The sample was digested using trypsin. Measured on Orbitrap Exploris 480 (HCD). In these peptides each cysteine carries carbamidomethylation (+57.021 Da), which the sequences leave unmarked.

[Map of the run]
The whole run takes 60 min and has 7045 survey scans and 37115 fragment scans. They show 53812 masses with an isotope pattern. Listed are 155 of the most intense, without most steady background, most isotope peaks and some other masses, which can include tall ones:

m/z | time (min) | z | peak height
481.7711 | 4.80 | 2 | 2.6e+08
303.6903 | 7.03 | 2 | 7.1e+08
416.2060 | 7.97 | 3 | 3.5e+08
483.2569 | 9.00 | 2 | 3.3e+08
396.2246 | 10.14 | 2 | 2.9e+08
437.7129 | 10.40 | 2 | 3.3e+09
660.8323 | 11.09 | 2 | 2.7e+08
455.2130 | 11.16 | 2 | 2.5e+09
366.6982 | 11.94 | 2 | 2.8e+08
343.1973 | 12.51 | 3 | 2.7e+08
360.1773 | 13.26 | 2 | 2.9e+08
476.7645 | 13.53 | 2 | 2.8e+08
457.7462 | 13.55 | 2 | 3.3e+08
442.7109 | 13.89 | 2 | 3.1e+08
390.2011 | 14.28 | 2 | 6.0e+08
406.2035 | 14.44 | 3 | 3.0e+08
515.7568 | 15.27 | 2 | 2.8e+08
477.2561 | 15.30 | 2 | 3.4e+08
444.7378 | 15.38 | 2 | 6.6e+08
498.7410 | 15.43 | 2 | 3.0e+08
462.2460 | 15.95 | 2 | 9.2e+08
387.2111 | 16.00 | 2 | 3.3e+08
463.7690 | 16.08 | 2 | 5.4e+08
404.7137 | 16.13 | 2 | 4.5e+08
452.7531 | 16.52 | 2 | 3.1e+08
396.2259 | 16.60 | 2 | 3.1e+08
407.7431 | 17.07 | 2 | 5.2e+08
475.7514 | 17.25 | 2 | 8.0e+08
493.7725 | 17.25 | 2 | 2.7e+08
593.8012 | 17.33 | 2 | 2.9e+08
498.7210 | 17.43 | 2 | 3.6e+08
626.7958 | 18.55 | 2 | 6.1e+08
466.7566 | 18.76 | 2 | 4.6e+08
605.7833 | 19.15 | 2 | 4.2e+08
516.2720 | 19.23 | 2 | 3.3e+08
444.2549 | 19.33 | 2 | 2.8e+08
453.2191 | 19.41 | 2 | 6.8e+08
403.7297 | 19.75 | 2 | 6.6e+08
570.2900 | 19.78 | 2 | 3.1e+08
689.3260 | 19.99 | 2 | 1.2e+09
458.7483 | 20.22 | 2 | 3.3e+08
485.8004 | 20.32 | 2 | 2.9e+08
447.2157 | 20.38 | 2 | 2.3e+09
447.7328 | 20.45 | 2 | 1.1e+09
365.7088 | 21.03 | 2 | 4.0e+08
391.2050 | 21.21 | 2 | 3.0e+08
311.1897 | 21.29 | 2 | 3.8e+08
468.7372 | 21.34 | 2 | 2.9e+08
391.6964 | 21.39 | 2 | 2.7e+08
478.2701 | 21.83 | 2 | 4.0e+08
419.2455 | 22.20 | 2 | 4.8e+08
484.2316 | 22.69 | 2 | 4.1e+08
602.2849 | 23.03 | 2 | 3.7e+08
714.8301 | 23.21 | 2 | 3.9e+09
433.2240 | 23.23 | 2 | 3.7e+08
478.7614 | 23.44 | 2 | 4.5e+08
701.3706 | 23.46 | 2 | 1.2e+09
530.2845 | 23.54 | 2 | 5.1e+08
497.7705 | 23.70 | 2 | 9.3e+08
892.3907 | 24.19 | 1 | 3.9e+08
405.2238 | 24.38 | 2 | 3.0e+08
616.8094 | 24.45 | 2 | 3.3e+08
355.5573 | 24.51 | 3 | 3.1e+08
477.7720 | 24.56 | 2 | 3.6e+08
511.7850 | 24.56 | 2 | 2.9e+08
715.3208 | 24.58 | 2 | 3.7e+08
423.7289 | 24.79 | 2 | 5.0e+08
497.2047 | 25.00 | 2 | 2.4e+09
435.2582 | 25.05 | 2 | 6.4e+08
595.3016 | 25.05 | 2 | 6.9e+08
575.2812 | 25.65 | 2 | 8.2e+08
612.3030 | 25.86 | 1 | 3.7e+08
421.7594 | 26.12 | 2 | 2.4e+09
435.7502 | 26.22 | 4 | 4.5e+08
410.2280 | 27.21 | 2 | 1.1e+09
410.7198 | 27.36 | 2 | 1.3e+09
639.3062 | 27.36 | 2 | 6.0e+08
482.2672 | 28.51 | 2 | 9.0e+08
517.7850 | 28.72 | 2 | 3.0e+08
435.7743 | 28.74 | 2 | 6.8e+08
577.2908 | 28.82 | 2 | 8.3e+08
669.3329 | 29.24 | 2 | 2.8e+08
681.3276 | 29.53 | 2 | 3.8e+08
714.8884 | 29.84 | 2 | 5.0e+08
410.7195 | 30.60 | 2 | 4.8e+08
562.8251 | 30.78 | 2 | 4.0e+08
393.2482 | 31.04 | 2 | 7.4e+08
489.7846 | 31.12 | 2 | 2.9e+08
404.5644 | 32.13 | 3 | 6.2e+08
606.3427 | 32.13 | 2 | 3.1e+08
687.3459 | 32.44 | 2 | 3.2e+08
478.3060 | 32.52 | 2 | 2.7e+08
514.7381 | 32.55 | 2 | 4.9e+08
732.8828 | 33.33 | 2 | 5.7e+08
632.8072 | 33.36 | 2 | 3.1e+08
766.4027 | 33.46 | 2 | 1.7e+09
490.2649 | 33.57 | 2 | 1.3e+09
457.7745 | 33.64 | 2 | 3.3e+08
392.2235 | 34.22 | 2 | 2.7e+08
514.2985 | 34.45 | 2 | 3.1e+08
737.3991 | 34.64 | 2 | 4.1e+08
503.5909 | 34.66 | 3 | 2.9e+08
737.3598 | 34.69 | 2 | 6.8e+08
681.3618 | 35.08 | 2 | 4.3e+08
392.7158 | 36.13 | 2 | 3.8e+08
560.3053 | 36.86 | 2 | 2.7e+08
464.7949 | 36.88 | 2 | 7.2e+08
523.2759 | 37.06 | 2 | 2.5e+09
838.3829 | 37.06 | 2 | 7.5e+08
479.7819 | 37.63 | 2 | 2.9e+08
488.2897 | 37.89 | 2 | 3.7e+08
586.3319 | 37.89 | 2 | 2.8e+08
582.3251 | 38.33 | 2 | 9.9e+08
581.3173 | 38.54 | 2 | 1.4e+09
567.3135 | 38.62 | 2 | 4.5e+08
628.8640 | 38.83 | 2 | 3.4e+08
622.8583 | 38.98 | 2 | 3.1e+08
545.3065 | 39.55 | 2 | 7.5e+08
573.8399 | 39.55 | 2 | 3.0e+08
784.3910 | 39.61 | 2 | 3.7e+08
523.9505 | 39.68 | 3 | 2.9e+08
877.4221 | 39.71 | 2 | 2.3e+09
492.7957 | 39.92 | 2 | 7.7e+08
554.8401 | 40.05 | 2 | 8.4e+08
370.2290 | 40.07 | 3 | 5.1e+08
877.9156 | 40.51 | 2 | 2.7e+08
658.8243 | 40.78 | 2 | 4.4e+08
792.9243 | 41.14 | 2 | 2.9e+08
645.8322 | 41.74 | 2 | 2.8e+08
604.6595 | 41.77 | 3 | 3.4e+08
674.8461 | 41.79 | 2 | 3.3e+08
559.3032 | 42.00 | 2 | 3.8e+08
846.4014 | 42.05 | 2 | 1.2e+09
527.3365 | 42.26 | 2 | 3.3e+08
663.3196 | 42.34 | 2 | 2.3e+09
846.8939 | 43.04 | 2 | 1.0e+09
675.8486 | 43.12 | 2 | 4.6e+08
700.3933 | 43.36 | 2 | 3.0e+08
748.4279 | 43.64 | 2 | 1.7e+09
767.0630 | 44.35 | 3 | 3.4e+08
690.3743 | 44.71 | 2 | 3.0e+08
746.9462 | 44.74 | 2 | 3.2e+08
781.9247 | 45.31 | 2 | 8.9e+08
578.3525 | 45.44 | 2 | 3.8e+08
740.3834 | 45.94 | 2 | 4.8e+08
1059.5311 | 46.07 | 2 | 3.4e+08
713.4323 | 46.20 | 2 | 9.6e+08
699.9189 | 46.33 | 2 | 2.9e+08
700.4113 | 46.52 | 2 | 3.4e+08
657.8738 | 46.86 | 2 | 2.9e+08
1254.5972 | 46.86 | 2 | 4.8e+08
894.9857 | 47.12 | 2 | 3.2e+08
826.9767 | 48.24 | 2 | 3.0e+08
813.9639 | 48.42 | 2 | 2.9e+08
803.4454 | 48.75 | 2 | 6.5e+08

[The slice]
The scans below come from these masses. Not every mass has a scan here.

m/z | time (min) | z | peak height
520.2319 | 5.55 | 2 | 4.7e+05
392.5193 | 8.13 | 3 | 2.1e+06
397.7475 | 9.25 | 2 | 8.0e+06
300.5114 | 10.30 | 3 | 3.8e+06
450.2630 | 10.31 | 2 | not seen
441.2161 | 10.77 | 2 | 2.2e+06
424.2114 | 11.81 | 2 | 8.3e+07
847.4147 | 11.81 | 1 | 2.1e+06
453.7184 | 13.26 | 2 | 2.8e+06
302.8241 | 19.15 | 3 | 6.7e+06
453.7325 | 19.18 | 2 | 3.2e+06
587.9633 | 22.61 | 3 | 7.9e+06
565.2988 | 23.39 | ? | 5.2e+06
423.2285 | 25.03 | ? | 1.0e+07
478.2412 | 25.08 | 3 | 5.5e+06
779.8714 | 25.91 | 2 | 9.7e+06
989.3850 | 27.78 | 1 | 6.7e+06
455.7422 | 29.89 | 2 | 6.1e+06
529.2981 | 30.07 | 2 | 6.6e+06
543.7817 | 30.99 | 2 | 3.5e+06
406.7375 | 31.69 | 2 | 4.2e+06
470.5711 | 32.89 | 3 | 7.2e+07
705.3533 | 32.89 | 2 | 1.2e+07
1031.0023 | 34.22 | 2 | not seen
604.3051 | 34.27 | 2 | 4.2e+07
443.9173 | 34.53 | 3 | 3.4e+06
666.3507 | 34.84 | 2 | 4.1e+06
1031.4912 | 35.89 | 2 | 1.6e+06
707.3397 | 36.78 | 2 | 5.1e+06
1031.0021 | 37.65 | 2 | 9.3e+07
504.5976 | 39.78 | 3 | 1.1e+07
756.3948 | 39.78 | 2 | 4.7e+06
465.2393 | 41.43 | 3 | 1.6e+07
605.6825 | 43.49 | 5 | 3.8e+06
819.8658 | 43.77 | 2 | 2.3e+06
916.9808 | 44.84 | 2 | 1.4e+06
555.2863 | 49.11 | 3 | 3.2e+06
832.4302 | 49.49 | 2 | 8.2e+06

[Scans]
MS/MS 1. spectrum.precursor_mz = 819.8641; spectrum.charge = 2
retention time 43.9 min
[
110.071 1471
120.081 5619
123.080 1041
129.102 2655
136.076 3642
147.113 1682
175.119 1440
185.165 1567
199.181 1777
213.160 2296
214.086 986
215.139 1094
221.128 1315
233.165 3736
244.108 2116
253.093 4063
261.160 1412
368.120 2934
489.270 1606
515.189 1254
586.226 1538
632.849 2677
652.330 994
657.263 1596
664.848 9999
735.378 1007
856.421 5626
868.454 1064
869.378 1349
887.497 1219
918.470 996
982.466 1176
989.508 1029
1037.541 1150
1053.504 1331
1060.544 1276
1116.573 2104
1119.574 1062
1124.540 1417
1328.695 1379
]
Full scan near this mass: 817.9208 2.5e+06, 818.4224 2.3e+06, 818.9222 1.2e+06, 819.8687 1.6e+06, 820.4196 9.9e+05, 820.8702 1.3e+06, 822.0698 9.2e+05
Best match: DHDFAAIADFDM(+15.99)VR - 0.99
Peak annotations:
110.071  immonium H
120.081  immonium F
175.119  y1
253.093  b2
368.120  b3
515.189  b4
586.226  b5
657.263  b6
869.378  y7
918.470  y8-CH4SO
982.466  y8
989.508  y9-CH4SO
1053.504  y9
1060.544  y10-CH4SO
1124.540  y10

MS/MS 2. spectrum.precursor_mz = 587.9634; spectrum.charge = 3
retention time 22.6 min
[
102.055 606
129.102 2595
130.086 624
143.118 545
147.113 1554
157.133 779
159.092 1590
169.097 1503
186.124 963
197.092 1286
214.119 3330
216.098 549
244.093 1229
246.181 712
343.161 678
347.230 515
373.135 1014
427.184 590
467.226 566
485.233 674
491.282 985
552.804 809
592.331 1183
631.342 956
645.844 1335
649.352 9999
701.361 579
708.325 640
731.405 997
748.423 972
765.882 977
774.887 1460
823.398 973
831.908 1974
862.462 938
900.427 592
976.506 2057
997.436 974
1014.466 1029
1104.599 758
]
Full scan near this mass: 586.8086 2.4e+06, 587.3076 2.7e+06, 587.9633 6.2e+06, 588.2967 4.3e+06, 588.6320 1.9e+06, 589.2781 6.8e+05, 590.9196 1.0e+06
Best match: VNEEWKNNVGTGSTVK - 0.99
Peak annotations:
102.055  immonium E
129.102  y1-H2O
130.086  y1-NH3
147.113  y1
159.092  immonium W
186.124  a2
197.092  b2-NH3
214.119  b2
216.098  int GTG
244.093  int NE
246.181  y2
343.161  b3
347.230  y3
373.135  int NEE
491.282  y5
552.804  y11(2+)
592.331  y6
631.342  y7-H2O
645.844  y12(2+)
649.352  y7
701.361  y13-H2O(2+)
708.325  b13(2+)
748.423  y8
765.882  y14-H2O(2+)
774.887  y14(2+)
823.398  y15-NH3(2+)
831.908  y15(2+)
862.462  y9
900.427  b7
976.506  y10
997.436  b8-NH3
1014.466  b8
1104.599  y11

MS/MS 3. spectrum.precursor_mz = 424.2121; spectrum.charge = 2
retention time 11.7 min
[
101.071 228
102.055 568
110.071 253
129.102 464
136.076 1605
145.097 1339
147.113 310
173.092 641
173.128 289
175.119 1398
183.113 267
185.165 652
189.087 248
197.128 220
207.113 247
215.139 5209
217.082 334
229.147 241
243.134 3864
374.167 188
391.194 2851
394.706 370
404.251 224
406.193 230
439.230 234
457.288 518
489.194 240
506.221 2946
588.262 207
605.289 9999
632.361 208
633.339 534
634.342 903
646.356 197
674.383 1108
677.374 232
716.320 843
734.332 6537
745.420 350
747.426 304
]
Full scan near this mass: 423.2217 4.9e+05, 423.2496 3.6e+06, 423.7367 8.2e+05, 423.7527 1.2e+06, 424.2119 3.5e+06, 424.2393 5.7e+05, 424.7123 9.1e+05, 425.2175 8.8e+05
Best match: IEVDSER - 0.99
Peak annotations:
102.055  immonium E
175.119  y1
189.087  int SE-CO
215.139  a2
217.082  int SE
243.134  b2
374.167  y3-NH3
391.194  y3
489.194  y4-NH3
506.221  y4
588.262  y5-NH3
605.289  y5
716.320  y6-H2O
734.332  y6

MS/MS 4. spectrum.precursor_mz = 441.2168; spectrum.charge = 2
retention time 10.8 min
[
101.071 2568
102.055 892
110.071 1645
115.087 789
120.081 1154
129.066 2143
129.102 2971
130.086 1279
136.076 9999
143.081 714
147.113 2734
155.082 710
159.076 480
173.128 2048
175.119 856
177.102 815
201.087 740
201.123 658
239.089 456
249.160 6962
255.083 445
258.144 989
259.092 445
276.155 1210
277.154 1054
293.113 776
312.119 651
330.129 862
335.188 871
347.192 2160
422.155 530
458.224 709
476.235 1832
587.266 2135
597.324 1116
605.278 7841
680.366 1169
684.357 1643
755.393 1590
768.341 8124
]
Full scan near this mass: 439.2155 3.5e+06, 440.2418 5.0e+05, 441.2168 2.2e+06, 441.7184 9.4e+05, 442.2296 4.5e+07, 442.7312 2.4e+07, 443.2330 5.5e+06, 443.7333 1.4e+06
Best match: LYEEAEK - 0.99
Peak annotations:
102.055  immonium E
129.102  y1-H2O
130.086  y1-NH3
136.076  immonium Y
147.113  y1
201.087  int EA
249.160  a2
258.144  y2-H2O
259.092  int EE
276.155  y2
277.154  b2
293.113  int YE
312.119  int EEA-H2O
330.129  int EEA
347.192  y3
422.155  int YEE
458.224  y4-H2O
476.235  y4
587.266  y5-H2O
605.278  y5
768.341  y6

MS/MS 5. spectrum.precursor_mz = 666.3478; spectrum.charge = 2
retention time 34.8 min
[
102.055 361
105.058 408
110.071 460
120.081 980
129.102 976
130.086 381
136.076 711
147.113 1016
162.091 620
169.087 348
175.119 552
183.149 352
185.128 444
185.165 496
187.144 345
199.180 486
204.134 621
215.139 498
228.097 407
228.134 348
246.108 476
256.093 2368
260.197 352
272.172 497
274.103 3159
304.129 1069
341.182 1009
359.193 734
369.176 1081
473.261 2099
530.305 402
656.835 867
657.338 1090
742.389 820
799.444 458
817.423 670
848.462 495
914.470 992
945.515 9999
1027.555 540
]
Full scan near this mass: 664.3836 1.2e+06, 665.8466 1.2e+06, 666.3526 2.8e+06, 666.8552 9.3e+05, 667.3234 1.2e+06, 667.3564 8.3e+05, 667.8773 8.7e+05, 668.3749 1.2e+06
Best match: N(+0.98)GTIPYLRPDGK - 0.75
Peak annotations:
129.102  y1-H2O
130.086  y1-NH3
136.076  immonium Y
147.113  y1
187.144  int TI-CO
204.134  y2
215.139  int TI
246.108  a3
256.093  b3-H2O
274.103  b3
369.176  b4-H2O
473.261  y8(2+)
530.305  int PYLR
742.389  int PYLRPD
848.462  y7
945.515  y8

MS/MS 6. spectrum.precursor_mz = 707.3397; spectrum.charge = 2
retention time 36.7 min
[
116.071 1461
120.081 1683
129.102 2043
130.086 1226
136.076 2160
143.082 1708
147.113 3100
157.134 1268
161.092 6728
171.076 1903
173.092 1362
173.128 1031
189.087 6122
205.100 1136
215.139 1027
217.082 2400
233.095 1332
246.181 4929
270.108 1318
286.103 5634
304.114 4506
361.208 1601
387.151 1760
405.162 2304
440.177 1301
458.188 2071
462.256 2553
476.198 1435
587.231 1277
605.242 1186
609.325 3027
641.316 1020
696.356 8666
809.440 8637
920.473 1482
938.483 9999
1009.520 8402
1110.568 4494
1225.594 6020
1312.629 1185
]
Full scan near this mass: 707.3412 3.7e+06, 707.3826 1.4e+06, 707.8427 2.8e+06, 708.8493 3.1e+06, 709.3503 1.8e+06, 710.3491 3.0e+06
Best match: TSDTAELSFTDVK - 0.99
Peak annotations:
120.081  immonium F
129.102  y1-H2O
130.086  y1-NH3
147.113  y1
161.092  a2
171.076  b2-H2O
173.092  int TA
189.087  b2
217.082  int DT
246.181  y2
286.103  b3-H2O
304.114  b3
361.208  y3
387.151  b4-H2O
405.162  b4
458.188  b5-H2O
462.256  y4
476.198  b5
587.231  b6-H2O
605.242  b6
609.325  y5
696.356  y6
809.440  y7
920.473  y8-H2O
938.483  y8
1009.520  y9
1110.568  y10
1225.594  y11
1312.629  y12

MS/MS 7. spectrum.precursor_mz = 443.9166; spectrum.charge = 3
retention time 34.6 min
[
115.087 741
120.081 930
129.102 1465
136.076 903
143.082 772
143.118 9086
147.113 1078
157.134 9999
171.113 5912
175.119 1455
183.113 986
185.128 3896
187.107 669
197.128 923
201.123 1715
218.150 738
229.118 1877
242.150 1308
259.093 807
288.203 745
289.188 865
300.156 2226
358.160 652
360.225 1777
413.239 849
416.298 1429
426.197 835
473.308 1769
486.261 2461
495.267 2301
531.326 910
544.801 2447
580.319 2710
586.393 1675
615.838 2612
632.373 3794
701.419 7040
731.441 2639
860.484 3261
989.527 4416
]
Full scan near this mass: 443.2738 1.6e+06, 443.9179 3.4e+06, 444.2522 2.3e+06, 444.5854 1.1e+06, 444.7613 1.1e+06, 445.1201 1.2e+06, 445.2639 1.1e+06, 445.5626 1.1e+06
Best match: VAAVEEVTDKLR - 0.99
Peak annotations:
115.087  int AA-CO
143.082  int AA
143.118  a2
171.113  b2
175.119  y1
183.113  int VT-H2O
201.123  int VT
229.118  int VE
242.150  b3
259.093  int EE
288.203  y2
358.160  int VEE
416.298  y3
486.261  y8-H2O(2+)
495.267  y8(2+)
531.326  y4
544.801  y9(2+)
580.319  y10(2+)
615.838  y11(2+)
632.373  y5
731.441  y6
860.484  y7
989.527  y8
Probable second peptide in the scan: ALDIIAAAK [z=2] - y1 147.113, b2 185.128, y2 218.150, y3 289.188, b3 300.156, y4 360.225, b4 413.239, y5 473.308, y6 586.393, y7 701.419

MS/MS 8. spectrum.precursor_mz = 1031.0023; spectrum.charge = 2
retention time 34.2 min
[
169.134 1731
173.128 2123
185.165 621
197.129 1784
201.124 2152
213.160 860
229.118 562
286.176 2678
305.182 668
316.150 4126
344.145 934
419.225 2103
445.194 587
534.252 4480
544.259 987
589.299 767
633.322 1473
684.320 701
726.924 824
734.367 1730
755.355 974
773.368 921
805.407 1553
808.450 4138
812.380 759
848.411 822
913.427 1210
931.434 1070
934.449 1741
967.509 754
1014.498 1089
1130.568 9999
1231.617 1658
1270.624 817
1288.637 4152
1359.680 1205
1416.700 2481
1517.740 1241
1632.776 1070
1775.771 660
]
Best match: TVDLDTGAGTPVEATVDNASK - 0.99
Peak annotations:
169.134  int PV-CO
173.128  a2
197.129  int PV
201.124  b2
229.118  int DL
305.182  y3
316.150  b3
344.145  int DLD
419.225  y4
445.194  int DLDT
534.252  y5
544.259  b5
633.322  y6
684.320  b7-H2O
734.367  y7
755.355  b8-H2O
773.368  b8
805.407  y8
812.380  b9-H2O
913.427  b10-H2O
931.434  b10
934.449  y9
1130.568  y11
1231.617  y12
1270.624  y13-H2O
1288.637  y13
1359.680  y14
1416.700  y15
1517.740  y16
1632.776  y17

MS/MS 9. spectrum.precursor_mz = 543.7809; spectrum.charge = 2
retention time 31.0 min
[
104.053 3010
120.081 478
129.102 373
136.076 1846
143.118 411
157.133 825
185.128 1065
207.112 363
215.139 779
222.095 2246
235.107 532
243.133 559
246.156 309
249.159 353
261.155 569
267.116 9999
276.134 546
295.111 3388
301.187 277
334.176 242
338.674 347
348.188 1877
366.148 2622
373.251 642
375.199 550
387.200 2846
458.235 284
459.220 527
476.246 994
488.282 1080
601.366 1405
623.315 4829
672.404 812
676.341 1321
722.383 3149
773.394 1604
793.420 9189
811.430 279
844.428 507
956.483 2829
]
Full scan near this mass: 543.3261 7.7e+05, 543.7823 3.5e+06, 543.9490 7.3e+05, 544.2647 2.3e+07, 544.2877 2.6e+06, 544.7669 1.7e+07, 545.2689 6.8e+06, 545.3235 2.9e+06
Best match: ELAPPEQFR - 0.90
Peak annotations:
120.081  immonium F
215.139  a2
243.133  b2
338.674  y5(2+)
387.200  y6(2+)
676.341  y5
773.394  y6
844.428  y7
Probable second peptide in the scan: MYAVFQSGGK [z=2] - y3 261.155, b2 295.111, y4 348.188, b3 366.148, y5 476.246, y6 623.315, y7 722.383, y8 793.420, y9 956.483

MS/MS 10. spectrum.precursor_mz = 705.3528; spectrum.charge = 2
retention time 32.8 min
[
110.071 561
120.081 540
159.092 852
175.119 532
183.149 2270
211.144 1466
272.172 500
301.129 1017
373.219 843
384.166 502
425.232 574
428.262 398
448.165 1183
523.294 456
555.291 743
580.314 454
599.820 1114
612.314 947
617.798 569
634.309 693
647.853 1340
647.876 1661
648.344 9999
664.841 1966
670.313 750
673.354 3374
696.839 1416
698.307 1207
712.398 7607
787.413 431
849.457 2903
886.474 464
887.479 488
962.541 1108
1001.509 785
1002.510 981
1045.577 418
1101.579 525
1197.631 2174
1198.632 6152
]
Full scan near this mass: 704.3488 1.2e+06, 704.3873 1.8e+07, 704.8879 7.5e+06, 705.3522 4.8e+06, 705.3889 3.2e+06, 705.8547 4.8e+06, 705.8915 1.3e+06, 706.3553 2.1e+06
Best match: WNM(+15.99)LHPLETPR - 0.99
Peak annotations:
110.071  immonium H
159.092  immonium W
175.119  y1
272.172  y2
301.129  b2
373.219  y3
384.166  b3-CH4SO
425.232  y7(2+)
448.165  b3
523.294  y9-CH4SO(2+)
555.291  y9(2+)
580.314  y10-CH4SO(2+)
612.314  y10(2+)
634.309  b5-CH4SO
670.313  a5
673.354  precursor-CH4SO(2+)
696.839  precursor-NH3(2+)
698.307  b5
712.398  y6
849.457  y7
962.541  y8
1045.577  y9-CH4SO

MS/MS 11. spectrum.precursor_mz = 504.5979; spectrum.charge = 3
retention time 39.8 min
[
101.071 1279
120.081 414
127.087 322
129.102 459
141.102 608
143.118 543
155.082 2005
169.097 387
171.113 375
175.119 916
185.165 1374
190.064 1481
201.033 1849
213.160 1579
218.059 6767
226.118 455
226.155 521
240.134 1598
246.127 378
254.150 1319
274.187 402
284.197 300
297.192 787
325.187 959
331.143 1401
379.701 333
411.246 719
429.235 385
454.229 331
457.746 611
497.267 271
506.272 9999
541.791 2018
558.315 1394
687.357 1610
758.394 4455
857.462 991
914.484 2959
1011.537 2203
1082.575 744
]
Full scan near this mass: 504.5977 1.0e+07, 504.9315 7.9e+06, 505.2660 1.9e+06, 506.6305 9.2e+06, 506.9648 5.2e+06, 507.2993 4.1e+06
Best match: GCIVAPGVAEFHVR - 0.99
Peak annotations:
120.081  immonium F
127.087  int PG-CO
141.102  int AP-CO
143.118  int VA-CO
155.082  int PG
169.097  int AP
171.113  int VA
175.119  y1
185.165  int IV-CO
190.064  a2
213.160  int IV
218.059  b2
226.118  int APG
254.150  int PGV
274.187  y2
284.197  int IVA
325.187  int VAPG
331.143  b3
379.701  y6(2+)
411.246  y3
429.235  y7(2+)
454.229  int PGVAE
457.746  y8(2+)
497.267  y9-H2O(2+)
506.272  y9(2+)
541.791  y10(2+)
558.315  y4
687.357  y5
758.394  y6
857.462  y7
914.484  y8
1011.537  y9
1082.575  y10

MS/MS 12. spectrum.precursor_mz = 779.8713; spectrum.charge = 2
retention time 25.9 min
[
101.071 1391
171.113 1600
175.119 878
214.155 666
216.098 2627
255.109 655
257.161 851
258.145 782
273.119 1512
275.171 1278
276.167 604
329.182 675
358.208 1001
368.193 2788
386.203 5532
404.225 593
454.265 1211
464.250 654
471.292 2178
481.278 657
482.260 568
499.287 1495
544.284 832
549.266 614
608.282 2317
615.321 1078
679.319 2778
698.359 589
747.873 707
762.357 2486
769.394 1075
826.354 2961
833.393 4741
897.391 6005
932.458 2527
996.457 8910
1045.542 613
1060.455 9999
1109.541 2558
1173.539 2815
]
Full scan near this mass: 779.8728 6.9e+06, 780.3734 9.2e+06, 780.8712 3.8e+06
Best match: LGSQIYAM(+15.99)AGM(+15.99)QTR - 0.99
Peak annotations:
101.071  immonium Q
171.113  b2
175.119  y1
216.098  int SQ
255.109  int GSQ-H2O
258.145  b3
273.119  int GSQ
276.167  y2
329.182  int SQI
358.208  a4
368.193  b4-H2O
386.203  b4
404.225  y3
471.292  a5
481.278  b5-H2O
482.260  b5-NH3
499.287  b5
544.284  y5-CH4SO
608.282  y5
615.321  y6-CH4SO
679.319  y6
747.873  precursor-CH4SO(2+)
762.357  y7-CH4SO
826.354  y7
833.393  y8-CH4SO
897.391  y8
996.457  y9-CH4SO
1060.455  y9
1109.541  y10-CH4SO
1173.539  y10

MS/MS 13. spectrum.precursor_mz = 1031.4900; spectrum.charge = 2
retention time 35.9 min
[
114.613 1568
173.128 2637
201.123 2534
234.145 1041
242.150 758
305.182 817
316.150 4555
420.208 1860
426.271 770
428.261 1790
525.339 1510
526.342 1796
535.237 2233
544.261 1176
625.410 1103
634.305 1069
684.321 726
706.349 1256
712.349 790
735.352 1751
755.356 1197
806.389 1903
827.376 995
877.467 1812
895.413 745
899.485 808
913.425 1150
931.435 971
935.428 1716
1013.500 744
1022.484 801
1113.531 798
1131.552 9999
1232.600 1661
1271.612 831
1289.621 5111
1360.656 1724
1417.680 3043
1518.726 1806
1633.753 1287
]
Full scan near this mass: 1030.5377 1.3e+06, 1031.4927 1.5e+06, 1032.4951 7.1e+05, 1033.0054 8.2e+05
Compared with scan 8, the neutral mass is about 0.98 Da heavier. Shared peaks include scan 8's b2, b3, b5, b10 and y3. Shifted by that mass: that scan's y4 to 420.208, y5 to 535.237, y6 to 634.305, y7 to 735.352, y8 to 806.389.
Best match: TVDLDTGAGTPVEATVDN(+0.98)ASK - 0.99
Peak annotations:
173.128  a2
201.123  b2
234.145  y2
305.182  y3
316.150  b3
420.208  y4
535.237  y5
544.261  b5
634.305  y6
684.321  b7-H2O
735.352  y7
755.356  b8-H2O
806.389  y8
913.425  b10-H2O
931.435  b10
935.428  y9
1022.484  precursor-H2O(2+)
1131.552  y11
1232.600  y12
1271.612  y13-H2O
1289.621  y13
1360.656  y14
1417.680  y15
1518.726  y16
1633.753  y17

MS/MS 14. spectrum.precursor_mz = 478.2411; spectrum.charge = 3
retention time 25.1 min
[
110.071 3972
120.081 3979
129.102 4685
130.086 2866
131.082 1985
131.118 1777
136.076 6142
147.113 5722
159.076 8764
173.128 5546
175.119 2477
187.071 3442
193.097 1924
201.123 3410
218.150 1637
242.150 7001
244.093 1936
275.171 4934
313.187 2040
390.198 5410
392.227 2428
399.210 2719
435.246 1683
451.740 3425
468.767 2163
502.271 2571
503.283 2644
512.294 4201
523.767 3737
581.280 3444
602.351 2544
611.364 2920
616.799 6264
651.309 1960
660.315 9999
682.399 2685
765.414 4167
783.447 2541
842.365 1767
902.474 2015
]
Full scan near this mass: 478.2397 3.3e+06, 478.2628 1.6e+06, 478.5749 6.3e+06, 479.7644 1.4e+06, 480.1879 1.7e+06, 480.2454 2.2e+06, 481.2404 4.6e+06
Best match: LSADGSHYVLN(+0.98)GAK - 0.99
Peak annotations:
110.071  immonium H
129.102  y1-H2O
130.086  y1-NH3
131.082  int SA-CO
136.076  immonium Y
147.113  y1
159.076  int SA
173.128  a2
187.071  int AD
201.123  b2
218.150  y2
244.093  int ADG
275.171  y3
390.198  y4
451.740  y8(2+)
503.283  y5
523.767  y10(2+)
581.280  y11(2+)
602.351  y6
616.799  y12(2+)
651.309  y13-H2O(2+)
660.315  y13(2+)
765.414  y7
902.474  y8

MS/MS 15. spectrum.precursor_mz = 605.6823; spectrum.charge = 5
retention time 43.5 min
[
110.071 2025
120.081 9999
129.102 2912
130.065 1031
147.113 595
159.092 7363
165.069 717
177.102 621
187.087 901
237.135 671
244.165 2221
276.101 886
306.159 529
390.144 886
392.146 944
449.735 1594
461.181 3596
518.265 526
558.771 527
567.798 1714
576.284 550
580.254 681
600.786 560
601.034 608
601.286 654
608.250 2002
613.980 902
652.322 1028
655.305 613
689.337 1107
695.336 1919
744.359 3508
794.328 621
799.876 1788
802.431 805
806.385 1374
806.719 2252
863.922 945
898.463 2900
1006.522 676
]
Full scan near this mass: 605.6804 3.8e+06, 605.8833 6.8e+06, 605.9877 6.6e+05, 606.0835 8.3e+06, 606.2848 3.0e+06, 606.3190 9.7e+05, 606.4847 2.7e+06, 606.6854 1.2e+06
Best match: not identified

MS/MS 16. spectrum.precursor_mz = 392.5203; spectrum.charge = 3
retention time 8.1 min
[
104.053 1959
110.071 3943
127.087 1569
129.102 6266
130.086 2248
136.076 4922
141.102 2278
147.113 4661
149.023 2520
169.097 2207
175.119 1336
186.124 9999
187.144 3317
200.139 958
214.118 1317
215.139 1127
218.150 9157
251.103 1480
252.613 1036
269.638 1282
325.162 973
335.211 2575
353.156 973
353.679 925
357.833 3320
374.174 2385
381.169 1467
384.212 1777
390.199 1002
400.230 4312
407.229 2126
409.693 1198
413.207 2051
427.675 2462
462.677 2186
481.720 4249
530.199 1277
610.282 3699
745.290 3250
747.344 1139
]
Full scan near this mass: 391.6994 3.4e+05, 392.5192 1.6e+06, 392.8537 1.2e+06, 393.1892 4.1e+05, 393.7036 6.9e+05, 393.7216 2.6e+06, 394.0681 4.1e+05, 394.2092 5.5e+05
Best match: NVGSAHGYGDAK - 0.99
Peak annotations:
110.071  immonium H
129.102  y1-H2O
130.086  y1-NH3
136.076  immonium Y
147.113  y1
186.124  a2
200.139  y2-H2O
214.118  b2
218.150  y2
353.156  int GSAH
374.174  y7(2+)
390.199  y4
409.693  y8(2+)
481.720  y10(2+)
610.282  y6
747.344  y7

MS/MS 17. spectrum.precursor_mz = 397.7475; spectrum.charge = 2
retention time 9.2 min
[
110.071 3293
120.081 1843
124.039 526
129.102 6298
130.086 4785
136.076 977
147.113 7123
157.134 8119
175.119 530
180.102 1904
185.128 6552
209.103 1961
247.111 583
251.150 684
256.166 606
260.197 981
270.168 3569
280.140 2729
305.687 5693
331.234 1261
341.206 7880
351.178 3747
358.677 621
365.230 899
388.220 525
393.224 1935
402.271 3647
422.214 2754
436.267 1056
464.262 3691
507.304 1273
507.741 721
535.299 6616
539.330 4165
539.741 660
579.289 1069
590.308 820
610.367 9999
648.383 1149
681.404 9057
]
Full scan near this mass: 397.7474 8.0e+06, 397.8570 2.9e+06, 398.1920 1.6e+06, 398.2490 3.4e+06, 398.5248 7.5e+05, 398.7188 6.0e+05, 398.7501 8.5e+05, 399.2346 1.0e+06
Best match: LAAHAAIK - 0.99
Peak annotations:
110.071  immonium H
129.102  y1-H2O
130.086  y1-NH3
147.113  y1
157.134  a2
185.128  b2
209.103  int AH
256.166  b3
260.197  y2
270.168  y5(2+)
280.140  int AAH
305.687  y6(2+)
331.234  y3
341.206  y7(2+)
351.178  int AAHA
365.230  a4
393.224  b4
402.271  y4
436.267  a5
464.262  b5
507.304  a6
535.299  b6
539.330  y5
610.367  y6
648.383  b7
681.404  y7

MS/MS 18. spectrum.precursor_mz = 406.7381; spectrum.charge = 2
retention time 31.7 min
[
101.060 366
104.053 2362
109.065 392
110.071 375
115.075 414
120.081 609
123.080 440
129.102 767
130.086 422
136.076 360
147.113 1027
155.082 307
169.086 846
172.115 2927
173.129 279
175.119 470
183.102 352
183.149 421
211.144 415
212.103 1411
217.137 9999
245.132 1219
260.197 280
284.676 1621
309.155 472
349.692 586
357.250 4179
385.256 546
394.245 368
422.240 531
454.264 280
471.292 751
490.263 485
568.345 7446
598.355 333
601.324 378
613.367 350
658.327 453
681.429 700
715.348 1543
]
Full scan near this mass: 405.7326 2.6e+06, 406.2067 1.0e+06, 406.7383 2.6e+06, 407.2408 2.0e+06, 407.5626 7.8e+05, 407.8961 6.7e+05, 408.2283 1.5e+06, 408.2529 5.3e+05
Best match: MLPNPLK - 0.99
Peak annotations:
104.053  immonium M
129.102  y1-H2O
130.086  y1-NH3
147.113  y1
183.149  int LP-CO
211.144  int LP
212.103  int PN
217.137  a2
245.132  b2
260.197  y2
284.676  y5(2+)
309.155  int PNP
357.250  y3
422.240  int LPNP
454.264  y4-NH3
471.292  y4
568.345  y5
681.429  y6

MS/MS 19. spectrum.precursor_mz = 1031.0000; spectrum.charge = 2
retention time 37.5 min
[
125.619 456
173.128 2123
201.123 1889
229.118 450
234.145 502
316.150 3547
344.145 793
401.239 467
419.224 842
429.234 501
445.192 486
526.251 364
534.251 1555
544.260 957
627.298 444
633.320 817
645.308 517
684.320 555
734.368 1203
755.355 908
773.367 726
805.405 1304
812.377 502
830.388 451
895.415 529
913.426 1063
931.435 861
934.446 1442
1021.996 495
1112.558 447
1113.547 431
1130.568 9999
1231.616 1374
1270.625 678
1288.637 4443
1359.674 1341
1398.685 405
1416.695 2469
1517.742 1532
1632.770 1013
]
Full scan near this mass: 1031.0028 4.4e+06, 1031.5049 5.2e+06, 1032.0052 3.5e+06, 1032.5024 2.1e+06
Same precursor as scan 8, but 3 min later. The peaks in common include scan 8's y9, y11, y12, y13, y14, y15, y16 and y17.
Best match: TVDLDTGAGTPVEATVDNASK - 0.99
Peak annotations:
173.128  a2
201.123  b2
229.118  int DL
234.145  y2
316.150  b3
344.145  int DLD
401.239  a4
419.224  y4
429.234  b4
445.192  int DLDT
526.251  b5-H2O
534.251  y5
544.260  b5
627.298  b6-H2O
633.320  y6
645.308  b6
684.320  b7-H2O
734.368  y7
755.355  b8-H2O
773.367  b8
805.405  y8
812.377  b9-H2O
830.388  b9
913.426  b10-H2O
931.435  b10
934.446  y9
1021.996  precursor-H2O(2+)
1112.558  y11-H2O
1113.547  y11-NH3
1130.568  y11
1231.616  y12
1270.625  y13-H2O
1288.637  y13
1359.674  y14
1398.685  y15-H2O
1416.695  y15
1517.742  y16
1632.770  y17

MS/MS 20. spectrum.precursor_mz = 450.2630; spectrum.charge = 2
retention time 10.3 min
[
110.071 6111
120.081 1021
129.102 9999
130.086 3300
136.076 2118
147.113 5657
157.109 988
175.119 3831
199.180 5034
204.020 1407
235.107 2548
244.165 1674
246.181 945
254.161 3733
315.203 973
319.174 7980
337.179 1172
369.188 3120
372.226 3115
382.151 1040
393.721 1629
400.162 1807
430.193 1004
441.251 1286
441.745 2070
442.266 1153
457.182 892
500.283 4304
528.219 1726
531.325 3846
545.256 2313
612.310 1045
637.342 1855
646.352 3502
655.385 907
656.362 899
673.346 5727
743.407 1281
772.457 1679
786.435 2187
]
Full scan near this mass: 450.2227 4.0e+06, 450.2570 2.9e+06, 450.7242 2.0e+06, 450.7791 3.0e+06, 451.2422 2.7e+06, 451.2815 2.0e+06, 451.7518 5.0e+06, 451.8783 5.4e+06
Best match: LLKDDAPK - 0.99
Peak annotations:
129.102  y1-H2O
130.086  y1-NH3
147.113  y1
199.180  a2
244.165  y2
315.203  y3
337.179  y6(2+)
393.721  y7(2+)
430.193  int KDDA
545.256  y5
656.362  b6
673.346  y6
786.435  y7
Probable second peptide in the scan: RPDGSVIR [z=2] - y1 175.119, b2 254.161, b3 369.188, y5 531.325, b6 612.310, y6 646.352, y7 743.407

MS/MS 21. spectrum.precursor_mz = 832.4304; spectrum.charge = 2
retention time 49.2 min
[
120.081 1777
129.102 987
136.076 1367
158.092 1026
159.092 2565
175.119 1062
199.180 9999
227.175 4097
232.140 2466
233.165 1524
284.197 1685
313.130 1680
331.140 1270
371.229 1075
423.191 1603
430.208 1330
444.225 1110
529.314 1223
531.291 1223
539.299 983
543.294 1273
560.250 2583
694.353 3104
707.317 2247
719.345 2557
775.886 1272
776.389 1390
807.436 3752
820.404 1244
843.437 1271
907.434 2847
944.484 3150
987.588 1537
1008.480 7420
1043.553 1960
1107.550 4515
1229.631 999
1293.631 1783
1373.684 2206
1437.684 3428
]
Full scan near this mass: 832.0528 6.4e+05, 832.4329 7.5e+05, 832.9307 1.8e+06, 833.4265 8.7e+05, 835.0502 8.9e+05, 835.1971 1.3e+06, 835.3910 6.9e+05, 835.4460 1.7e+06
Best match: IIGSWVTSLFHM(+15.99)EK - 0.99
Peak annotations:
120.081  immonium F
129.102  y1-H2O
159.092  immonium W
199.180  a2
227.175  b2
284.197  b3
313.130  int GSW-H2O
331.140  int GSW
371.229  b4
423.191  y3
430.208  int GSWV
444.225  int IGSW
539.299  b5-H2O
560.250  y4
707.317  y5
719.345  y12(2+)
775.886  y13(2+)
776.389  y13(2+) M+1
820.404  y6
843.437  y7-CH4SO
907.434  y7
944.484  y8-CH4SO
1008.480  y8
1043.553  y9-CH4SO
1107.550  y9
1229.631  y10-CH4SO
1293.631  y10
1373.684  y12-CH4SO
1437.684  y12

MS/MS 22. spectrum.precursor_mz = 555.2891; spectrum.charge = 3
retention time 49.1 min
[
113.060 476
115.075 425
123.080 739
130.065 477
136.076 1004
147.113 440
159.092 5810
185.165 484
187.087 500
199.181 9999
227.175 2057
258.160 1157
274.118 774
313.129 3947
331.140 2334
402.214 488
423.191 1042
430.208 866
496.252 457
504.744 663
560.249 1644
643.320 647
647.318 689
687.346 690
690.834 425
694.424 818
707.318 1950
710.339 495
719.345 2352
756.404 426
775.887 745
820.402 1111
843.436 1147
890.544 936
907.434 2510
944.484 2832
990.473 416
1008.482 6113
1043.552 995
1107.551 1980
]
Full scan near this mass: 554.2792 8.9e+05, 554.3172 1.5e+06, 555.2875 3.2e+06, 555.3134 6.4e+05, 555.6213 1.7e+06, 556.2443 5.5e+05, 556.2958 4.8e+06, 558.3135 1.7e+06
The same neutral mass as scan 21, in a different charge state and at about the same time. The peaks in common include scan 21's y4, y5, y6, y7, y8, y9, y12(2+) and y13(2+).
Best match: IIGSWVTSLFHM(+15.99)EK - 0.99
Peak annotations:
147.113  y1
159.092  immonium W
199.181  a2
227.175  b2
274.118  int SW
313.129  int GSW-H2O
331.140  int GSW
423.191  y3
430.208  int GSWV
496.252  y4-CH4SO
504.744  y8(2+)
560.249  y4
643.320  y5-CH4SO
647.318  y10(2+)
687.346  y12-CH4SO(2+)
690.834  y11(2+)
707.318  y5
710.339  y12-H2O(2+)
719.345  y12(2+)
756.404  y6-CH4SO
775.887  y13(2+)
820.402  y6
843.436  y7-CH4SO
907.434  y7
944.484  y8-CH4SO
990.473  y8-H2O
1008.482  y8
1043.552  y9-CH4SO
1107.551  y9

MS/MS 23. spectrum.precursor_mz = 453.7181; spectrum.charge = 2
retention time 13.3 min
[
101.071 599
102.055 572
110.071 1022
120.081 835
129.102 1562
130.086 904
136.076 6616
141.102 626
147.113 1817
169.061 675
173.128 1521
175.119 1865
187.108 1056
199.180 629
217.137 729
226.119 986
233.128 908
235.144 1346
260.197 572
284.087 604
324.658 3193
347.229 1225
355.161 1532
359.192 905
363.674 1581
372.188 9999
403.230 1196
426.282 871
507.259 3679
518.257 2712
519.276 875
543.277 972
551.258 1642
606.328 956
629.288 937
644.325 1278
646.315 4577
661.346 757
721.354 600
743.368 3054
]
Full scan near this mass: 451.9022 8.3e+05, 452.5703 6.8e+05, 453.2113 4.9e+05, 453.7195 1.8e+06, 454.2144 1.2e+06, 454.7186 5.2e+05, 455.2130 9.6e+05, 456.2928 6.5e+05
Best match: YPQDVER - 0.99
Peak annotations:
101.071  immonium Q
102.055  immonium E
136.076  immonium Y
175.119  y1
226.119  int PQ
233.128  a2
363.674  y6-NH3(2+)
372.188  y6(2+)
403.230  y3
518.257  y4
629.288  y5-NH3
646.315  y5
743.368  y6

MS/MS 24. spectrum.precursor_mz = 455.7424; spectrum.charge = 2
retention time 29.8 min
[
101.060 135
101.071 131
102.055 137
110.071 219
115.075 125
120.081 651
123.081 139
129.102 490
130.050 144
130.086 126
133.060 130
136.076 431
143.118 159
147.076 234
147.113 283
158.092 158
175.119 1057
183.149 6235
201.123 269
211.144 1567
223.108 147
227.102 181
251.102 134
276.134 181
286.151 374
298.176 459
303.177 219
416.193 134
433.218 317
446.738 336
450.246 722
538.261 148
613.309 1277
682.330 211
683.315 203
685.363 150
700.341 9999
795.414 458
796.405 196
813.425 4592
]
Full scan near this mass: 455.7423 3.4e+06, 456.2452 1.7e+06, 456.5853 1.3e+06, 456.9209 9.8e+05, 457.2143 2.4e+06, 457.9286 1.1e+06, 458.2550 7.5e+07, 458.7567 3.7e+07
Best match: PLSYFQR - 0.99
Peak annotations:
101.071  immonium Q
120.081  immonium F
136.076  immonium Y
158.092  y1-NH3
175.119  y1
183.149  a2
201.123  int LS
211.144  b2
223.108  int SY-CO
251.102  int SY
276.134  int FQ
286.151  y2-NH3
298.176  b3
303.177  y2
433.218  y3-NH3
446.738  precursor-H2O(2+)
450.246  y3
613.309  y4
682.330  y5-H2O
683.315  y5-NH3
700.341  y5
795.414  y6-H2O
796.405  y6-NH3
813.425  y6

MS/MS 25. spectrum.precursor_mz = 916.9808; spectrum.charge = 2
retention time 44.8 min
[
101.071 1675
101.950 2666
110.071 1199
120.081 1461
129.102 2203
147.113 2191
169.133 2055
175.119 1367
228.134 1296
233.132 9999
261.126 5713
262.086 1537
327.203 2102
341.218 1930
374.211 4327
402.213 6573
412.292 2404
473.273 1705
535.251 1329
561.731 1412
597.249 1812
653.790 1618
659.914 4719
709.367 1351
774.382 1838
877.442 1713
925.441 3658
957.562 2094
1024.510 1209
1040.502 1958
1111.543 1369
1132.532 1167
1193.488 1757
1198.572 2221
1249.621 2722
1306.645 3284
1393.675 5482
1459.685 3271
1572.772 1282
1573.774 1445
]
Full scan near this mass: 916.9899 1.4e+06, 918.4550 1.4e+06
Best match: LGLGVSGPQVSEGWYGVK - 0.90
Peak annotations:
101.071  immonium Q
129.102  y1-H2O
147.113  y1
228.134  int GLG
327.203  int GLGV
341.218  b4
709.367  y6
925.441  y8
1024.510  y9
1249.621  y11
1306.645  y12
1393.675  y13

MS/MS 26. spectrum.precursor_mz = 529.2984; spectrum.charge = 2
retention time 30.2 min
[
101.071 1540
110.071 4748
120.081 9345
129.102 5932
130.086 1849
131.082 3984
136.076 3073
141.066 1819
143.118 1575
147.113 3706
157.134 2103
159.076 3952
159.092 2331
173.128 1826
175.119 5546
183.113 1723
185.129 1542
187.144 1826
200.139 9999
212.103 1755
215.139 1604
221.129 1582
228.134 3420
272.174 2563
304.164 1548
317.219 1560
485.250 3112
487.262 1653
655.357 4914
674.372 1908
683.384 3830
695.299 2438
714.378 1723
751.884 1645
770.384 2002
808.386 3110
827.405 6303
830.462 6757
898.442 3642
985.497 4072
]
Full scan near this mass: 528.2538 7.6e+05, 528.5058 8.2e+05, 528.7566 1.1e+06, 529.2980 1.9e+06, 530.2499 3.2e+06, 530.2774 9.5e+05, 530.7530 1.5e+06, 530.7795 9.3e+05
Best match: NLGVEEVVAK - 0.75
Peak annotations:
129.102  y1-H2O
130.086  y1-NH3
147.113  y1
200.139  a2
228.134  b2
317.219  y3
674.372  y6
830.462  y8

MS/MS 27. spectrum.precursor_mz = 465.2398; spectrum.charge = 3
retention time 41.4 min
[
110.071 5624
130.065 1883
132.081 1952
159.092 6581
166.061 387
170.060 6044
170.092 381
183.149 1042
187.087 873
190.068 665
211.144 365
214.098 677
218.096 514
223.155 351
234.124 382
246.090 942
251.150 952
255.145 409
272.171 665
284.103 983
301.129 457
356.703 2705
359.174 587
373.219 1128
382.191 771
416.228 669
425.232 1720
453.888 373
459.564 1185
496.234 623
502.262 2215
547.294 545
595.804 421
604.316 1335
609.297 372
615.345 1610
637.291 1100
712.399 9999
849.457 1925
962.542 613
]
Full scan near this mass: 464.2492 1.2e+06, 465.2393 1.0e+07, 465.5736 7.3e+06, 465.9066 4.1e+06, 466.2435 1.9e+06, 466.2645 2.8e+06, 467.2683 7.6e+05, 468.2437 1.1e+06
Compared with scan 10, this peptide measures about 15.99 Da lighter. Shared peaks include scan 10's b2, y2, y3, y6, y7, y7(2+) and y8. Shifted by that mass, divided by the ion's charge: scan 10's y9(2+) to 547.294, y10(2+) to 604.316.
Best match: WNMLHPLETPR - 0.99
Peak annotations:
110.071  immonium H
159.092  immonium W
183.149  int PL-CO
211.144  int PL
218.096  int NM-CO
223.155  int LH-CO
246.090  int NM
251.150  int LH
255.145  y2-NH3
272.171  y2
284.103  b2-NH3
301.129  b2
356.703  y6(2+)
359.174  int NML
373.219  y3
382.191  int MLH
416.228  y7-H2O(2+)
425.232  y7(2+)
459.564  precursor-NH3(3+)
496.234  int NMLH
502.262  y4
547.294  y9(2+)
595.804  y10-NH3(2+)
604.316  y10(2+)
615.345  y5
712.399  y6
849.457  y7
962.542  y8

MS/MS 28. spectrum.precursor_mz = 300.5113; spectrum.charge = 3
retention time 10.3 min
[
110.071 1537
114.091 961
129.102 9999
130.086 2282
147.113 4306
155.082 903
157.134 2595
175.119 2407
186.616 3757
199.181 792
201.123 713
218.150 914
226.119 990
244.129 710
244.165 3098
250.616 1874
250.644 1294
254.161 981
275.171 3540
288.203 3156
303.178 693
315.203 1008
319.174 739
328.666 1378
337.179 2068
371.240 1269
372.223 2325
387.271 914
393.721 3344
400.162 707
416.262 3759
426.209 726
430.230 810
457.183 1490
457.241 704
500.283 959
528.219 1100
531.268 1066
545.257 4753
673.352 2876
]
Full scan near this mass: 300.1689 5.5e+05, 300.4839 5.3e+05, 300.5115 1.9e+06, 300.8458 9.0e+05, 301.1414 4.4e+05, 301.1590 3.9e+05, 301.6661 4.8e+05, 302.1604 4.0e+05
The same neutral mass as scan 20, in a different charge state and at about the same time. Recurring here: that scan's y1, y2, y3, y5, y6, y6(2+) and y7(2+).
Best match: LLKDDAPK - 0.99
Peak annotations:
129.102  y1-H2O
130.086  y1-NH3
147.113  y1
199.181  a2
244.165  y2
315.203  y3
328.666  y6-NH3(2+)
337.179  y6(2+)
393.721  y7(2+)
430.230  y4
545.257  y5
673.352  y6

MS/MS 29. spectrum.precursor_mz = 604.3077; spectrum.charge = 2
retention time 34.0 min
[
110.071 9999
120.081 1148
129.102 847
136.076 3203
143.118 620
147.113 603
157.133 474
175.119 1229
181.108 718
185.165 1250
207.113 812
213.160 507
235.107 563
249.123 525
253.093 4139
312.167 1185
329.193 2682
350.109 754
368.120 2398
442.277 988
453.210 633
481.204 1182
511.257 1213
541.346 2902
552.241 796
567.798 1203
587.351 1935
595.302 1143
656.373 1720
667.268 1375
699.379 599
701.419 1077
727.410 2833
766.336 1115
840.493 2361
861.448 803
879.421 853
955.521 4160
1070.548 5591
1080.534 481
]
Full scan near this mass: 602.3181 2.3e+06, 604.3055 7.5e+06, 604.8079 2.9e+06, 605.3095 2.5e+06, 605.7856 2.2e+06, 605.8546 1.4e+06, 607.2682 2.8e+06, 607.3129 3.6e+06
Best match: HDDLADVIPGR - 0.99
Peak annotations:
110.071  immonium H
175.119  y1
185.165  int VI-CO
213.160  int VI
253.093  b2
312.167  y3-NH3
329.193  y3
350.109  b3-H2O
368.120  b3
442.277  y4
453.210  a4
481.204  b4
541.346  y5
552.241  b5
595.302  precursor-H2O(2+)
656.373  y6
667.268  b6
727.410  y7
766.336  b7
840.493  y8
879.421  b8
955.521  y9
1070.548  y10

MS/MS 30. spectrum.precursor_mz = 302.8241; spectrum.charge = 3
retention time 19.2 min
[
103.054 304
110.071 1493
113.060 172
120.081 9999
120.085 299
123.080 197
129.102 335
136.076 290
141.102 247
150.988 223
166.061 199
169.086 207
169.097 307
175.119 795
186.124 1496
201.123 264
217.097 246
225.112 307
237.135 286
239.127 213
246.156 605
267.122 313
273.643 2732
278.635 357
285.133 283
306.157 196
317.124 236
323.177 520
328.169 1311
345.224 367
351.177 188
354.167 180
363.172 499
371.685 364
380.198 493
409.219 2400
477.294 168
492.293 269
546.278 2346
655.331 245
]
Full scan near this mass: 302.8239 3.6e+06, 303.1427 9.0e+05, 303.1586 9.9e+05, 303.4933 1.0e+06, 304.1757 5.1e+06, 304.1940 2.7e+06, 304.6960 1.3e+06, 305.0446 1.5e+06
Best match: FNVHYAR - 0.99
Peak annotations:
110.071  immonium H
120.081  immonium F
136.076  immonium Y
175.119  y1
237.135  int VH
246.156  y2
273.643  y4(2+)
323.177  y5(2+)
351.177  int NVH
371.685  y6-NH3(2+)
380.198  y6(2+)
409.219  y3
546.278  y4

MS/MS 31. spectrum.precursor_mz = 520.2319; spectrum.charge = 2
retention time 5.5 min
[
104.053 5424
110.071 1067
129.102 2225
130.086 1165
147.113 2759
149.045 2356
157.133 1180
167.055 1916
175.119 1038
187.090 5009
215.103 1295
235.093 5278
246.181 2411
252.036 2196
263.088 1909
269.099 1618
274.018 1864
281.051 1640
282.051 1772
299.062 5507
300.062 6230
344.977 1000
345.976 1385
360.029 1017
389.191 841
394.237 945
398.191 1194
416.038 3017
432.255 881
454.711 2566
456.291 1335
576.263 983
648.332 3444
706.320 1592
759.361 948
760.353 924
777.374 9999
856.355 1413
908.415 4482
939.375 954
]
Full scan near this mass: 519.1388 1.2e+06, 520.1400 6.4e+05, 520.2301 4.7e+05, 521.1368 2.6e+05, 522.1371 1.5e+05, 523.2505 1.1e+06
Best match: MMESEREK - 0.99
Peak annotations:
104.053  immonium M
129.102  y1-H2O
130.086  y1-NH3
147.113  y1
235.093  a2
263.088  b2
389.191  y6(2+)
432.255  y3
454.711  y7(2+)
648.332  y5
759.361  y6-H2O
760.353  y6-NH3
777.374  y6
908.415  y7

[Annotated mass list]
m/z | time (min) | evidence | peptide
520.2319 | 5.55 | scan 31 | MMESEREK
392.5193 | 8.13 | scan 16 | NVGSAHGYGDAK
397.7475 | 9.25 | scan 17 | LAAHAAIK
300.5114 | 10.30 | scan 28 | LLKDDAPK
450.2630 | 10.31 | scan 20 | LLKDDAPK
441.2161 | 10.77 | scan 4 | LYEEAEK
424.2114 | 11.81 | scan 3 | IEVDSER
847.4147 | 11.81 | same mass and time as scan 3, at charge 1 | IEVDSER
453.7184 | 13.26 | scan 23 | YPQDVER
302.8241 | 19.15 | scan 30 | FNVHYAR
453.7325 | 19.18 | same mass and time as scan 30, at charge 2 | FNVHYAR
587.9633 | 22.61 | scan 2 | VNEEWKNNVGTGSTVK
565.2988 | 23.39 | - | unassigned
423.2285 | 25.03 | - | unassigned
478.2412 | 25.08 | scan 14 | LSADGSHYVLN(+0.98)GAK
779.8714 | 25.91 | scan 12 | LGSQIYAM(+15.99)AGM(+15.99)QTR
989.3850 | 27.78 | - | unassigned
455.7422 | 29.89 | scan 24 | PLSYFQR
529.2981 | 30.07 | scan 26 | NLGVEEVVAK (uncertain)
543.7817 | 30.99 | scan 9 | ELAPPEQFR
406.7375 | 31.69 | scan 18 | MLPNPLK
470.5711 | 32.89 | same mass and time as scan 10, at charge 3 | WNM(+15.99)LHPLETPR
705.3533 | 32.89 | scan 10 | WNM(+15.99)LHPLETPR
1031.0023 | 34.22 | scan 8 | TVDLDTGAGTPVEATVDNASK
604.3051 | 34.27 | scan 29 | HDDLADVIPGR
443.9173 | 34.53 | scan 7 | VAAVEEVTDKLR
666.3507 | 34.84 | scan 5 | N(+0.98)GTIPYLRPDGK (uncertain)
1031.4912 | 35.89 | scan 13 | TVDLDTGAGTPVEATVDN(+0.98)ASK
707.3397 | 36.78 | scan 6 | TSDTAELSFTDVK
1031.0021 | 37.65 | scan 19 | TVDLDTGAGTPVEATVDNASK
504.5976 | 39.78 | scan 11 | GCIVAPGVAEFHVR
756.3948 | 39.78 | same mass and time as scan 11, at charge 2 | GCIVAPGVAEFHVR
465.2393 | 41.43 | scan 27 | WNMLHPLETPR
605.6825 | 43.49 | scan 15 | unassigned
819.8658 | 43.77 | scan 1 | DHDFAAIADFDM(+15.99)VR
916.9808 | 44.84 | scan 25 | LGLGVSGPQVSEGWYGVK
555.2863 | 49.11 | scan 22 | IIGSWVTSLFHM(+15.99)EK
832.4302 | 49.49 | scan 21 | IIGSWVTSLFHM(+15.99)EK